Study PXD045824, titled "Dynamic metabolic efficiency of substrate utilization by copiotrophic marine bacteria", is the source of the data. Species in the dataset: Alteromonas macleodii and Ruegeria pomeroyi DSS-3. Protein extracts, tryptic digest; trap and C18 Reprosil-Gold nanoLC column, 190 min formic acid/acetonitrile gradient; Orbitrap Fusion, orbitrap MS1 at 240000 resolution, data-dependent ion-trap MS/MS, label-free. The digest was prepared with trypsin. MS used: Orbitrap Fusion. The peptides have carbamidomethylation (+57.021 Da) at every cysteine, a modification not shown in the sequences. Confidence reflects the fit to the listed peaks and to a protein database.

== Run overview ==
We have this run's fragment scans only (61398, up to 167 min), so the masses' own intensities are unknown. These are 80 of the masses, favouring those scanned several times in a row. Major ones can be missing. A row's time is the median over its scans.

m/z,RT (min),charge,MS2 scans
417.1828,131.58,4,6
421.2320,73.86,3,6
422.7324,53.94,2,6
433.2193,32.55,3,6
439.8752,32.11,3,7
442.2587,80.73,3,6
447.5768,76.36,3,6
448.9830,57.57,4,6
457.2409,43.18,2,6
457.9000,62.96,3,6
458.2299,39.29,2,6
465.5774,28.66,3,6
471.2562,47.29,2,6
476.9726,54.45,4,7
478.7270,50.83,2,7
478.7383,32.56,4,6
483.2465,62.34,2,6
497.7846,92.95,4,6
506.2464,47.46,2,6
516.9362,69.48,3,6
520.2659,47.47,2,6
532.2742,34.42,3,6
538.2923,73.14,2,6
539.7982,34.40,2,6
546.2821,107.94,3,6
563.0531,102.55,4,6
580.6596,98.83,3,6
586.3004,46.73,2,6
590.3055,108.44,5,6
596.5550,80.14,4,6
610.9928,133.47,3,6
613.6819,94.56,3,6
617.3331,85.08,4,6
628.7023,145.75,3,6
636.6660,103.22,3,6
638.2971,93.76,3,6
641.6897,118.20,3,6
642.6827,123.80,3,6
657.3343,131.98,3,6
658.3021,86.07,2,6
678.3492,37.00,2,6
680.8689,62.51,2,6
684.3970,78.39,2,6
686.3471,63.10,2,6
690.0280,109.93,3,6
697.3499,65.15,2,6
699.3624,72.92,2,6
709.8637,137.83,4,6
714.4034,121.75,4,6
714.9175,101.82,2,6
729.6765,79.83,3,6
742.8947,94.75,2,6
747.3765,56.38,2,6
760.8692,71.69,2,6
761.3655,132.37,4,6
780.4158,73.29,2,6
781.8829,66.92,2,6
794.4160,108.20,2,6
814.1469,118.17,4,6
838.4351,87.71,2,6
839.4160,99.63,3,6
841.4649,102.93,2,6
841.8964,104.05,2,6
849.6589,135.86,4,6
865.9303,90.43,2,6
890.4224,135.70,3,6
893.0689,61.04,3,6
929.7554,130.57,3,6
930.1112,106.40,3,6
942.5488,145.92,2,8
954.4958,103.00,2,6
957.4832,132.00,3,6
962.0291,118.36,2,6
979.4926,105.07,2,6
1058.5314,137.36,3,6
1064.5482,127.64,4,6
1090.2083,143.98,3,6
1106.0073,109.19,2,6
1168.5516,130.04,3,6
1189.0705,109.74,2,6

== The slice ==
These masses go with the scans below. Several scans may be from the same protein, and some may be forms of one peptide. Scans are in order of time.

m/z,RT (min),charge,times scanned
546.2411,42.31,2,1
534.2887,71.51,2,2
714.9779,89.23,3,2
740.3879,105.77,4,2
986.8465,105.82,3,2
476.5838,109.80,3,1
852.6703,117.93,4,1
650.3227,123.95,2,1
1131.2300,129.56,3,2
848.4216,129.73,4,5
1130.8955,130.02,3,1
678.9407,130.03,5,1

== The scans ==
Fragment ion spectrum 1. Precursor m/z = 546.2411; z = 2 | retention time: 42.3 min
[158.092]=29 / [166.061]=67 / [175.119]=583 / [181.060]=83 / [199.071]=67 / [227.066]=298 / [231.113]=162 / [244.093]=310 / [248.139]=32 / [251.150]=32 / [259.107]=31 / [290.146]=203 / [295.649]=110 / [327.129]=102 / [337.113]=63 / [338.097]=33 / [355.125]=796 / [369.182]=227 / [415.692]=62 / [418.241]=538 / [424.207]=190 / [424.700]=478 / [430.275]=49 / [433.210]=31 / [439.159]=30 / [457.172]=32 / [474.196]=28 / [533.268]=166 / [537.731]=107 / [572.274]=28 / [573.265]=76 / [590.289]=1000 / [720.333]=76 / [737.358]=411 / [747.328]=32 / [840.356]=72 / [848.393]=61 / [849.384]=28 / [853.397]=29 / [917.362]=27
Explained peaks: 175.119 (y1), 290.146 (y2), 418.241 (y3), 533.268 (y4), 590.289 (y5), 295.649 (y5(2+)), 737.358 (y6), 369.182 (y6(2+)), 433.210 (y7(2+)), 227.066 (b2), 355.125 (b3), 917.362 (b8), 158.092 (y1-17), 572.274 (y5-18), 573.265 (y5-17), 720.333 (y6-17), 848.393 (y7-17), 424.207 (y7-18(2+)), 424.700 (y7-17(2+)), 337.113 (b3-18), 338.097 (b3-17), 199.071 (a2), 327.129 (a3), 537.731 (precursor-17(2+)), 244.093 (internal DQ)
Proposed sequence: (-17.03)-QDQFGDKDR
Confidence in the match: 0.99
Protein: 2-oxoglutarate dehydrogenase E1 component (sucA, Q5LXC7)

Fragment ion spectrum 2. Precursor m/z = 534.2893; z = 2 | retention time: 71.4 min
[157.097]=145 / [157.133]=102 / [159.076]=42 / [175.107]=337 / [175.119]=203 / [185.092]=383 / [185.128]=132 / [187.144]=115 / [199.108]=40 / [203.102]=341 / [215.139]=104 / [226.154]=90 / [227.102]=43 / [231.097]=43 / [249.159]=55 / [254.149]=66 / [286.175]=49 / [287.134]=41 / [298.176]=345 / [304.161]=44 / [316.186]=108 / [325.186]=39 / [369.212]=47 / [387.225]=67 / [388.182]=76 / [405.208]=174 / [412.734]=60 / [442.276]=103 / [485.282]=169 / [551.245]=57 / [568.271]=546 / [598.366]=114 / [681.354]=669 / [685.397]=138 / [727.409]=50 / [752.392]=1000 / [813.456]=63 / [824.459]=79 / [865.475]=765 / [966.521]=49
Explained peaks: 175.119 (y1), 304.161 (y2), 405.208 (y3), 568.271 (y4), 681.354 (y5), 752.392 (y6), 865.475 (y7), 966.521 (y8), 203.102 (b2), 316.186 (b3), 387.225 (b4), 287.134 (y2-17), 388.182 (y3-17), 551.245 (y4-17), 185.092 (b2-18), 298.176 (b3-18), 369.212 (b4-18), 175.107 (a2), 157.133 (internal LA-28), 185.128 (internal LA), 187.144 (internal TL-28), 215.139 (internal TL), 231.097 (internal TE), 286.175 (internal TLA)
Proposed sequence: TTLALYTER
Confidence in the match: 0.99
Protein: 2-oxoglutarate dehydrogenase E1 component (sucA, Q5LXC7)

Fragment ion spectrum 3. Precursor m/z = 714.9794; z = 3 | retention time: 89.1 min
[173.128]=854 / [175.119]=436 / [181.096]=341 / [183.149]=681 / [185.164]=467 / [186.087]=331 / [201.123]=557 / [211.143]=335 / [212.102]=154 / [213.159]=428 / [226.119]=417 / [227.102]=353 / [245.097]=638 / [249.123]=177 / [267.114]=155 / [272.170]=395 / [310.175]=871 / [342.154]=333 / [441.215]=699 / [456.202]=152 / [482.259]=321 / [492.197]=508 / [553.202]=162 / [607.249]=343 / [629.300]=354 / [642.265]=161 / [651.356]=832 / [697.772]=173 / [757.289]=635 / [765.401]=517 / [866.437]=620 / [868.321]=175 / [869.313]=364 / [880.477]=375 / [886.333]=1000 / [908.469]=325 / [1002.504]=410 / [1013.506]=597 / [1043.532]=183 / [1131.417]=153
Explained peaks: 310.175 (y2), 441.215 (y3), 651.356 (y5), 765.401 (y6), 866.437 (y7), 1013.506 (y8), 629.300 (y10(2+)), 342.154 (b3), 456.202 (b4), 642.265 (b6), 757.289 (b7), 886.333 (b8), 492.197 (b9(2+)), 868.321 (b8-18), 869.313 (b8-17), 183.149 (internal PI-28), 211.143 (internal PI), 212.102 (internal NP), 227.102 (internal EP), 245.097 (internal PM(+15.99)), 249.123 (internal FT)
Proposed sequence: FGHNEGDEPM(+15.99)FTNPIMYK
Confidence in the match: 0.99
Protein: 2-oxoglutarate dehydrogenase E1 component (sucA, Q5LXC7)

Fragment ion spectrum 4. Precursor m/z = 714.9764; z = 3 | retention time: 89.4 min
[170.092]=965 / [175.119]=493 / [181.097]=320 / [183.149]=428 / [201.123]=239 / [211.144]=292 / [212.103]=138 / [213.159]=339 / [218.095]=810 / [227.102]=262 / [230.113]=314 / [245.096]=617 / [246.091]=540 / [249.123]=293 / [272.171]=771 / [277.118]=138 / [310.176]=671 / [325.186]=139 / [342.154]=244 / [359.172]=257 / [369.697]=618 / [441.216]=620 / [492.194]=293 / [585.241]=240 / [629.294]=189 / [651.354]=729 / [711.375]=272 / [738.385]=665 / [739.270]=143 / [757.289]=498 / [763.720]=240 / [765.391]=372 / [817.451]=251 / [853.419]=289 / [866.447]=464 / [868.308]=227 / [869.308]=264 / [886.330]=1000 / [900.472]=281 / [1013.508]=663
Same precursor as scan 3 and at about the same time. The peaks in common include scan 3's b9(2+), y2, y3, y5, y6, y7, y8 and y10(2+).
Explained peaks: 310.176 (y2), 441.216 (y3), 651.354 (y5), 765.391 (y6), 866.447 (y7), 1013.508 (y8), 629.294 (y10(2+)), 342.154 (b3), 585.241 (b5), 757.289 (b7), 886.330 (b8), 492.194 (b9(2+)), 739.270 (b7-18), 868.308 (b8-18), 869.308 (b8-17), 325.186 (internal NPI)
Proposed sequence: FGHNEGDEPM(+15.99)FTNPIMYK
Confidence in the match: 0.99
Protein: 2-oxoglutarate dehydrogenase E1 component (sucA, Q5LXC7)

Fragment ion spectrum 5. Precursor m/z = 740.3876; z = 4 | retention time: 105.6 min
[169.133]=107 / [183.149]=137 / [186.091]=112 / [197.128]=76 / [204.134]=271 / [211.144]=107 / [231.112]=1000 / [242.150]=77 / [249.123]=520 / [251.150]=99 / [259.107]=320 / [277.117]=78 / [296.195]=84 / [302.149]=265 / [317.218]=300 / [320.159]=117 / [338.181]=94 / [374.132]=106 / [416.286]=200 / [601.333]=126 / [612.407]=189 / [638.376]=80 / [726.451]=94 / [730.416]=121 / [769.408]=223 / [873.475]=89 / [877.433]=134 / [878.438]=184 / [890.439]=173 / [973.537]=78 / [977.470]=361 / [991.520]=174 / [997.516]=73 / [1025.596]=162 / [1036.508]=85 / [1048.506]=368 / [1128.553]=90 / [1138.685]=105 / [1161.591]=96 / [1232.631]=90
Explained peaks: 204.134 (y2), 317.218 (y3), 416.286 (y4), 612.407 (y6), 726.451 (y7), 1025.596 (y10), 1138.685 (y11), 638.376 (y12(2+)), 730.416 (y14(2+)), 873.475 (y17(2+)), 973.537 (y19(2+)), 277.117 (b2), 259.107 (b2-18), 374.132 (b3-18), 249.123 (a2), 296.195 (internal PVV), 338.181 (internal TVH)
Proposed sequence: EFDGNTVHLSLTANPSHLEAVNPVVLGK
Confidence in the match: 0.90
Protein: 2-oxoglutarate dehydrogenase E1 component (sucA, Q5LXC7)
Probable co-eluting peptide: FTALASGEVDMLAR (2+, m/z 740.88): 320.159 (b3), 890.439 (y8), 977.470 (y9), 1048.506 (y10), 1161.591 (y11), 1232.631 (y12)

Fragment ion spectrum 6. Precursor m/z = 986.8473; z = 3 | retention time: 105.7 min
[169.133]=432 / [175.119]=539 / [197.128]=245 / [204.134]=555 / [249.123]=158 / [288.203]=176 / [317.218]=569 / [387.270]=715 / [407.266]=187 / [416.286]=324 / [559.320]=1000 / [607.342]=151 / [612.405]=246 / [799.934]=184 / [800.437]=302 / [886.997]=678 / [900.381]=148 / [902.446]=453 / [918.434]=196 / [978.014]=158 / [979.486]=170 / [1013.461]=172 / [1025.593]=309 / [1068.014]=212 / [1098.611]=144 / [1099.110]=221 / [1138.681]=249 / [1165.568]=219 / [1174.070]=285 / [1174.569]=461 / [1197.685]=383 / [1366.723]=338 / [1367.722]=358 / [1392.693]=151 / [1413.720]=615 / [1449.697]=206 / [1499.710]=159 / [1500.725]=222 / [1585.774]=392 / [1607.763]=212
The same neutral mass as scan 5, in a different charge state and at about the same time. Shared peaks include scan 5's y2, y3, y4, y6, y10 and y11.
Explained peaks: 204.134 (y2), 317.218 (y3), 416.286 (y4), 612.405 (y6), 1025.593 (y10), 1138.681 (y11), 1098.611 (y21(2+)), 900.381 (b8), 1013.461 (b9), 1499.710 (b14), 1174.070 (b22(2+)), 1165.568 (b22-17(2+)), 249.123 (a2), 1099.110 (y21(2+)+i), 1174.569 (b22(2+)+i), 1500.725 (b14+i)
Proposed sequence: EFDGNTVHLSLTANPSHLEAVNPVVLGK
Confidence in the match: 0.90
Protein: 2-oxoglutarate dehydrogenase E1 component (sucA, Q5LXC7)

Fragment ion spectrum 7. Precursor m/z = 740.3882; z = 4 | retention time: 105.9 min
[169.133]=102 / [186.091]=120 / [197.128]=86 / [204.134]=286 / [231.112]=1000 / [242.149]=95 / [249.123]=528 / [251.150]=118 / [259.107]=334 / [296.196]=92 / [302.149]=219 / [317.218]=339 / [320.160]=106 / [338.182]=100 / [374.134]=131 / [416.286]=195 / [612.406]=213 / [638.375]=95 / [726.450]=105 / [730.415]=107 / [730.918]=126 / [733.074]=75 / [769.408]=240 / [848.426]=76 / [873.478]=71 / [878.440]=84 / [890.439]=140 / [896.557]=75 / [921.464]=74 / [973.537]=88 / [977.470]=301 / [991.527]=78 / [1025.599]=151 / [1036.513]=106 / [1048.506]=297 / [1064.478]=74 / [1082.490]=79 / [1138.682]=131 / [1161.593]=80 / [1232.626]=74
The same precursor as scan 5 and at about the same time. Shared peaks include scan 5's y6, y7, y10, y11, y12(2+), y14(2+), y17(2+) and y19(2+).
Explained peaks: 204.134 (y2), 317.218 (y3), 416.286 (y4), 612.406 (y6), 726.450 (y7), 896.557 (y9), 1025.599 (y10), 1138.682 (y11), 638.375 (y12(2+)), 730.415 (y14(2+)), 873.478 (y17(2+)), 973.537 (y19(2+)), 848.426 (b24(3+)), 259.107 (b2-18), 374.134 (b3-18), 1082.490 (b10-18), 249.123 (a2), 169.133 (internal PV-28), 197.128 (internal PV), 251.150 (internal HL), 296.196 (internal PVV), 338.182 (internal TVH), 730.918 (y14(2+)+i)
Proposed sequence: EFDGNTVHLSLTANPSHLEAVNPVVLGK
Confidence in the match: 0.90
Protein: 2-oxoglutarate dehydrogenase E1 component (sucA, Q5LXC7)
Probable co-eluting peptide: FTALASGEVDMLAR (2+, m/z 740.88): 320.160 (b3), 890.439 (y8), 977.470 (y9), 1048.506 (y10), 1161.593 (y11), 1232.626 (y12)

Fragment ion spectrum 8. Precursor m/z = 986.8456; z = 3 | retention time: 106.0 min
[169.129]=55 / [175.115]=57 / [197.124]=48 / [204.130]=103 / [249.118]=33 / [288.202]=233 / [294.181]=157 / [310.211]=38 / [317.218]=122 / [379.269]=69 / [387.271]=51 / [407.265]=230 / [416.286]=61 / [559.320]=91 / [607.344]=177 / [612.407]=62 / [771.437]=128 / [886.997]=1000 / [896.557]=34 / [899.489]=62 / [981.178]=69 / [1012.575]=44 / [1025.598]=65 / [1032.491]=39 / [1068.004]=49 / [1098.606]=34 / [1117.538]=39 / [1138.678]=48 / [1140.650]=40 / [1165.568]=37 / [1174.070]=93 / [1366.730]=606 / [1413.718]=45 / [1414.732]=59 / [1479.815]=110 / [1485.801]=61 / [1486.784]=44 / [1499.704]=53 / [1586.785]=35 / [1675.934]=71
Same precursor as scan 6 and at about the same time. Shared peaks include that scan's b14, b22(2+), y3, y4, y6, y10, y11 and y21(2+).
Explained peaks: 317.218 (y3), 416.286 (y4), 612.407 (y6), 896.557 (y9), 1025.598 (y10), 1138.678 (y11), 1098.606 (y21(2+)), 1499.704 (b14), 1174.070 (b22(2+)), 1165.568 (b22-17(2+)), 981.178 (precursor-17(3+))
Proposed sequence: EFDGNTVHLSLTANPSHLEAVNPVVLGK
Confidence in the match: 0.90
Protein: 2-oxoglutarate dehydrogenase E1 component (sucA, Q5LXC7)
Probable co-eluting peptide: AEPPVLPEQIQPASLDLR (2+, m/z 987.04): 288.202 (y2), 607.344 (b6), 771.437 (y7), 899.489 (y8), 1012.575 (y9), 1366.730 (y12), 1479.815 (y13), 1675.934 (y15)

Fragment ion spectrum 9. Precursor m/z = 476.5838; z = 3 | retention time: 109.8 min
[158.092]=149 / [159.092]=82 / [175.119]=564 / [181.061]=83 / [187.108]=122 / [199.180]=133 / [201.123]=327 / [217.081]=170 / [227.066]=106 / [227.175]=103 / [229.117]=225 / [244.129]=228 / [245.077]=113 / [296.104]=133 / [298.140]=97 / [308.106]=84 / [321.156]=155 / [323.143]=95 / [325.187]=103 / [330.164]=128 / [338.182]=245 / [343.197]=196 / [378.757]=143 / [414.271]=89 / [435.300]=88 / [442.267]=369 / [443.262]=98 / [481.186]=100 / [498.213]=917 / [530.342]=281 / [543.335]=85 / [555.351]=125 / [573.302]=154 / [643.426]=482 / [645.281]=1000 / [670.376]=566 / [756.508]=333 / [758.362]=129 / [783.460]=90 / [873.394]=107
Explained peaks: 175.119 (y1), 338.182 (y2), 498.213 (y3), 645.281 (y4), 323.143 (y4(2+)), 758.362 (y5), 873.394 (y6), 244.129 (b2), 343.197 (b3), 442.267 (b4), 555.351 (b5), 670.376 (b6), 783.460 (b7), 158.092 (y1-17), 321.156 (y2-17), 481.186 (y3-17), 325.187 (b3-18), 414.271 (a4), 201.123 (internal LD-28), 229.117 (internal LD), 308.106 (internal FC)
Proposed sequence: KDVVLDIFCYR
Confidence in the match: 0.50
Next best: KDVVIDIFCYR (prob. 0.50)
Protein: 2-oxoglutarate dehydrogenase E1 component (sucA, Q5LXC7)

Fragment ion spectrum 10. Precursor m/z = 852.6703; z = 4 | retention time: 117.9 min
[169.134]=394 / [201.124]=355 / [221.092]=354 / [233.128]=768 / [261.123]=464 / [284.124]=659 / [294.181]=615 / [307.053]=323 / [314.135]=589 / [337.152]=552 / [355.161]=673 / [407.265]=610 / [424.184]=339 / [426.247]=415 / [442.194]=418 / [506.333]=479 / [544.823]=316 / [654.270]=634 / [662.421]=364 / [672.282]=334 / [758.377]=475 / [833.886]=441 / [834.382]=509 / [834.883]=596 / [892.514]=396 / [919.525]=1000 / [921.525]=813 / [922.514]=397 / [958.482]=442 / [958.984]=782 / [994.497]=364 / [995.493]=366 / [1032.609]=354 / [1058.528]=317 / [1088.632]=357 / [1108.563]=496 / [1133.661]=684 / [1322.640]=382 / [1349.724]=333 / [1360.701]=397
Explained peaks: 426.247 (y4), 921.525 (y9), 1322.640 (y13), 958.482 (y18(2+)), 1058.528 (y20(2+)), 201.124 (y2-17), 958.984 (y18(2+)+i)
Proposed sequence: SSPYPTDIALM(+15.99)VEAPIFHVNGDDPEAVVHAAK via the M+1 peak
Confidence in the match: 0.55
Next best: SSPYPTDIALM(+15.99)VEAPIFHVN(+0.98)GDDPEAVVHAAK (prob. 0.05)
Protein: 2-oxoglutarate dehydrogenase E1 component (sucA, Q5LXC7), if the peptide is right

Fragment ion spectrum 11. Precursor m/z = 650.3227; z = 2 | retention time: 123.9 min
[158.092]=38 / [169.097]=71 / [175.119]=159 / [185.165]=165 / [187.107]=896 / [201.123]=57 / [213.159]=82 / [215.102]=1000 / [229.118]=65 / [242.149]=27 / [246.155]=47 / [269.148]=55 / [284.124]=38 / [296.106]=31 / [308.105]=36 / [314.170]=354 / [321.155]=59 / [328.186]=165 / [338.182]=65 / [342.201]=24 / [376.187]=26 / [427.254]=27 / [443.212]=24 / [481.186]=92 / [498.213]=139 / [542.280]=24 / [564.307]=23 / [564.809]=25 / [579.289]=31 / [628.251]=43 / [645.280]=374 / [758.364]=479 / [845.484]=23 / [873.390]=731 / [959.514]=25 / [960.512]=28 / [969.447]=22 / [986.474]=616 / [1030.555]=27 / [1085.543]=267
Explained peaks: 175.119 (y1), 338.182 (y2), 498.213 (y3), 645.280 (y4), 758.364 (y5), 873.390 (y6), 986.474 (y7), 1085.543 (y8), 215.102 (b2), 314.170 (b3), 427.254 (b4), 542.280 (b5), 158.092 (y1-17), 321.155 (y2-17), 481.186 (y3-17), 628.251 (y4-17), 969.447 (y7-17), 187.107 (a2), 185.165 (internal VL-28), 201.123 (internal LD-28), 213.159 (internal VL), 229.118 (internal LD), 308.105 (internal FC), 328.186 (internal VLD), 342.201 (internal LDI), 376.187 (internal DIF)
Proposed sequence: DVVLDIFCYR
Confidence in the match: 0.50
Next best: DVVIDIFCYR (prob. 0.50)
Protein: 2-oxoglutarate dehydrogenase E1 component (sucA, Q5LXC7)

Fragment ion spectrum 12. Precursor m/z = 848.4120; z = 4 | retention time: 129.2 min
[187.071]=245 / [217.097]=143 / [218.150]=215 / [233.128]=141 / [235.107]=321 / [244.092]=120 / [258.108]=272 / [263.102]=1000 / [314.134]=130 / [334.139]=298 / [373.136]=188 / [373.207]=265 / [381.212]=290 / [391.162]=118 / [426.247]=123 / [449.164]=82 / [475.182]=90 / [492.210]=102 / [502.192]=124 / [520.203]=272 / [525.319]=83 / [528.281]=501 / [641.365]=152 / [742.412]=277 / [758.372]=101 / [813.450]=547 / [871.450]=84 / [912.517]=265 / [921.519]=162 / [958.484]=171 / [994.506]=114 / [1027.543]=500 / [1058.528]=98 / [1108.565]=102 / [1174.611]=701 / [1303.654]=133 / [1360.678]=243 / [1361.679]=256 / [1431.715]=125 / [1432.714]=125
Explained peaks: 218.150 (y2), 426.247 (y4), 525.319 (y5), 921.519 (y9), 958.484 (y18(2+)), 1058.528 (y20(2+))
Proposed sequence: SSPYPTDIALMVEAPIFHVNGDDPEAVVHAAK
Confidence in the match: 0.60
Protein: 2-oxoglutarate dehydrogenase E1 component (sucA, Q5LXC7), if the peptide is right

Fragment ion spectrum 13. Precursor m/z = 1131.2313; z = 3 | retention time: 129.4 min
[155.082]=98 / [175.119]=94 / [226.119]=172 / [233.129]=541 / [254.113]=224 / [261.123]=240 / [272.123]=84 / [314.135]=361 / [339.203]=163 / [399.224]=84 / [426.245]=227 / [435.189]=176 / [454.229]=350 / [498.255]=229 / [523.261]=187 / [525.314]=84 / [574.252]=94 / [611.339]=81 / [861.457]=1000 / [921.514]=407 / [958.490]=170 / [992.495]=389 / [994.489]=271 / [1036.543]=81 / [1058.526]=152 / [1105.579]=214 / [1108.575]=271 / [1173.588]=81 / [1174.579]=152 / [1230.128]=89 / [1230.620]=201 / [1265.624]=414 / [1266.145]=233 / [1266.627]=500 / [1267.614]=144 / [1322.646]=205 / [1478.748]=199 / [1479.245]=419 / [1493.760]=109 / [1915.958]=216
Explained peaks: 426.245 (y4), 525.314 (y5), 921.514 (y9), 1036.543 (y10), 1322.646 (y13), 1915.958 (y18), 958.490 (y18(2+)), 1058.526 (y20(2+)), 1173.588 (y22(2+)), 1230.128 (y23(2+)), 1265.624 (y24(2+)), 1478.748 (y28(2+)), 272.123 (b3), 435.189 (b4), 254.113 (b3-18), 314.135 (internal PTD), 399.224 (internal EAVV), 498.255 (internal PTDIA), 574.252 (internal PYPTD), 611.339 (internal PTDIAL), 1230.620 (y23(2+)+i), 1479.245 (y28(2+)+i)
Proposed sequence: SSPYPTDIALMVEAPIFHVNGDDPEAVVHAAK via the M+1 peak
Confidence in the match: 0.90
Protein: 2-oxoglutarate dehydrogenase E1 component (sucA, Q5LXC7)

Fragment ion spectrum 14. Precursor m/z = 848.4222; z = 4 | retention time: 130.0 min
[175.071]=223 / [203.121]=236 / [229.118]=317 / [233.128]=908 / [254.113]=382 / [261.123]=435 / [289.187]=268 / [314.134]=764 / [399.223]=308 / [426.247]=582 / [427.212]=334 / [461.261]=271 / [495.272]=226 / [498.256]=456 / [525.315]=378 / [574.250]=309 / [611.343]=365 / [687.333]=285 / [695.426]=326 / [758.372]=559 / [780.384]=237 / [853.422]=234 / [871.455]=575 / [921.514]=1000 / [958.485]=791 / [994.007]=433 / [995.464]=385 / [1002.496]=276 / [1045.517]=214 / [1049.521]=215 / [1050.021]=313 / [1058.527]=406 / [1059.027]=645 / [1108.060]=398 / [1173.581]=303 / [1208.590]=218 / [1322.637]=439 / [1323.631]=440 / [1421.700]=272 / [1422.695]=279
Explained peaks: 289.187 (y3), 426.247 (y4), 525.315 (y5), 695.426 (y7), 921.514 (y9), 461.261 (y9(2+)), 1208.590 (y12), 1322.637 (y13), 1421.700 (y14), 853.422 (y16(2+)), 958.485 (y18(2+)), 994.007 (y19(2+)), 1058.527 (y20(2+)), 1108.060 (y21(2+)), 1173.581 (y22(2+)), 175.071 (b2), 1045.517 (b10), 1049.521 (y20-18(2+)), 1050.021 (y20-17(2+)), 254.113 (b3-18), 229.118 (internal DI), 233.128 (internal PY-28), 261.123 (internal PY), 314.134 (internal PTD), 399.223 (internal EAVV), 495.272 (internal PIFH), 498.256 (internal PTDIA), 574.250 (internal PYPTD), 611.343 (internal PTDIAL), 687.333 (internal PYPTDI), 1059.027 (y20(2+)+i), 1323.631 (y13+i), 1422.695 (y14+i)
Proposed sequence: SSPYPTDIALMVEAPIFHVNGDDPEAVVHAAK
Confidence in the match: 0.90
Protein: 2-oxoglutarate dehydrogenase E1 component (sucA, Q5LXC7)

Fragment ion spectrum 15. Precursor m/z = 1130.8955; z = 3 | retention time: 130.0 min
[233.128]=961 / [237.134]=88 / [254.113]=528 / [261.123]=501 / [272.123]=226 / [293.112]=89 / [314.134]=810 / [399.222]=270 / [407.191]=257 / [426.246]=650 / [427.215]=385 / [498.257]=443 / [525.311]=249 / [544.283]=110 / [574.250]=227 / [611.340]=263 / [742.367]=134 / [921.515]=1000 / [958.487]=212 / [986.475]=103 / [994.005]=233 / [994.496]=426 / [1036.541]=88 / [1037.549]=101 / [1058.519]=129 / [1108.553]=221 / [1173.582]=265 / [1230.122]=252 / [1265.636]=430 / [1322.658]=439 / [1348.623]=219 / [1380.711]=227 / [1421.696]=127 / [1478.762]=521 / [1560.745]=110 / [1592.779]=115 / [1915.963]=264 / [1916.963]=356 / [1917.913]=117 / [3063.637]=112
Same neutral mass as scan 14, in a different charge state and at about the same time. Shared peaks include scan 14's y4, y5, y9, y14, y18(2+), y19(2+), y20(2+) and y22(2+).
Explained peaks: 426.246 (y4), 525.311 (y5), 921.515 (y9), 1036.541 (y10), 1421.696 (y14), 1915.963 (y18), 958.487 (y18(2+)), 994.005 (y19(2+)), 1058.519 (y20(2+)), 1173.582 (y22(2+)), 1230.122 (y23(2+)), 1265.636 (y24(2+)), 1478.762 (y28(2+)), 272.123 (b3), 1348.623 (b25(2+)), 254.113 (b3-18), 233.128 (internal PY-28), 237.134 (internal HV), 261.123 (internal PY), 314.134 (internal PTD), 399.222 (internal EAVV), 427.215 (internal PTDI), 498.257 (internal PTDIA), 574.250 (internal PYPTD), 611.340 (internal PTDIAL), 1037.549 (y10+i), 1916.963 (y18+i)
Proposed sequence: SSPYPTDIALMVEAPIFHVNGDDPEAVVHAAK
Confidence in the match: 0.90
Protein: 2-oxoglutarate dehydrogenase E1 component (sucA, Q5LXC7)

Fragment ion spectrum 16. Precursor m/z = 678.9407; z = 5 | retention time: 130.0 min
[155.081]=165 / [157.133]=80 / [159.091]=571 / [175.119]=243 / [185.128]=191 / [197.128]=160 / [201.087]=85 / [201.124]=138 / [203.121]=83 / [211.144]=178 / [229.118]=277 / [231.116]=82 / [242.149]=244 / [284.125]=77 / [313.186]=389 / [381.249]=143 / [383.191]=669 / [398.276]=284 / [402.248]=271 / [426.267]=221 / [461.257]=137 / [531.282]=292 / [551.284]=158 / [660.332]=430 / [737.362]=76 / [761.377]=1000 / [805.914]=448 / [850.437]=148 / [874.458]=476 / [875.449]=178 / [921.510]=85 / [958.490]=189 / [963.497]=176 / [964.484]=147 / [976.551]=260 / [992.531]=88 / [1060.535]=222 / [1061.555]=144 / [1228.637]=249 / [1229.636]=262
Same neutral mass as scan 14, in a different charge state and at about the same time. Recurring here: scan 14's y9, y9(2+) and y18(2+).
Explained peaks: 921.510 (y9), 461.257 (y9(2+)), 958.490 (y18(2+)), 201.124 (y2-17)
Proposed sequence: SSPYPTDIALMVEAPIFHVNGDDPEAVVHAAK
Confidence in the match: 0.60
Protein: 2-oxoglutarate dehydrogenase E1 component (sucA, Q5LXC7), if the peptide is right
Probable co-eluting peptide: AALGLPGIDPAWITEEGGLR (3+, m/z 679.37): 175.119 (y1), 313.186 (b4), 402.248 (y4), 660.332 (y6), 761.377 (y7), 874.458 (y8), 976.551 (b11), 1228.637 (y11)

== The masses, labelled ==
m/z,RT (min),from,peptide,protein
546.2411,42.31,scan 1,(-17.03)-QDQFGDKDR,sucA
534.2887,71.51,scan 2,TTLALYTER,sucA
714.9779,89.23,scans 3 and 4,FGHNEGDEPM(+15.99)FTNPIMYK,sucA
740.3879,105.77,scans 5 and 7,EFDGNTVHLSLTANPSHLEAVNPVVLGK,sucA
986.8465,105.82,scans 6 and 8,EFDGNTVHLSLTANPSHLEAVNPVVLGK,sucA
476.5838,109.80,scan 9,KDVVLDIFCYR (I or L uncertain),sucA
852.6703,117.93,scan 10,SSPYPTDIALM(+15.99)VEAPIFHVNGDDPEAVVHAAK via the M+1 peak (uncertain),"sucA, if the peptide is right"
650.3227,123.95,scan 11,DVVLDIFCYR (I or L uncertain),sucA
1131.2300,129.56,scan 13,SSPYPTDIALMVEAPIFHVNGDDPEAVVHAAK via the M+1 peak,sucA
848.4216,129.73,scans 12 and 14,SSPYPTDIALMVEAPIFHVNGDDPEAVVHAAK,sucA
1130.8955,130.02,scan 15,SSPYPTDIALMVEAPIFHVNGDDPEAVVHAAK,sucA
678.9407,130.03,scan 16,SSPYPTDIALMVEAPIFHVNGDDPEAVVHAAK (uncertain),"sucA, if the peptide is right"

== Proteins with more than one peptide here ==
- Scans 1, 2, 3, 4, 5, 6, 7, 8, 9, 11, 13, 14 and 15: 7 peptides of 2-oxoglutarate dehydrogenase E1 component (sucA, Q5LXC7). These scans cover residues 342-369, 374-382, 439-470, 481-491, 493-510 and 517-525 of its 985 residues. Scans 10, 12 and 16 may belong here too.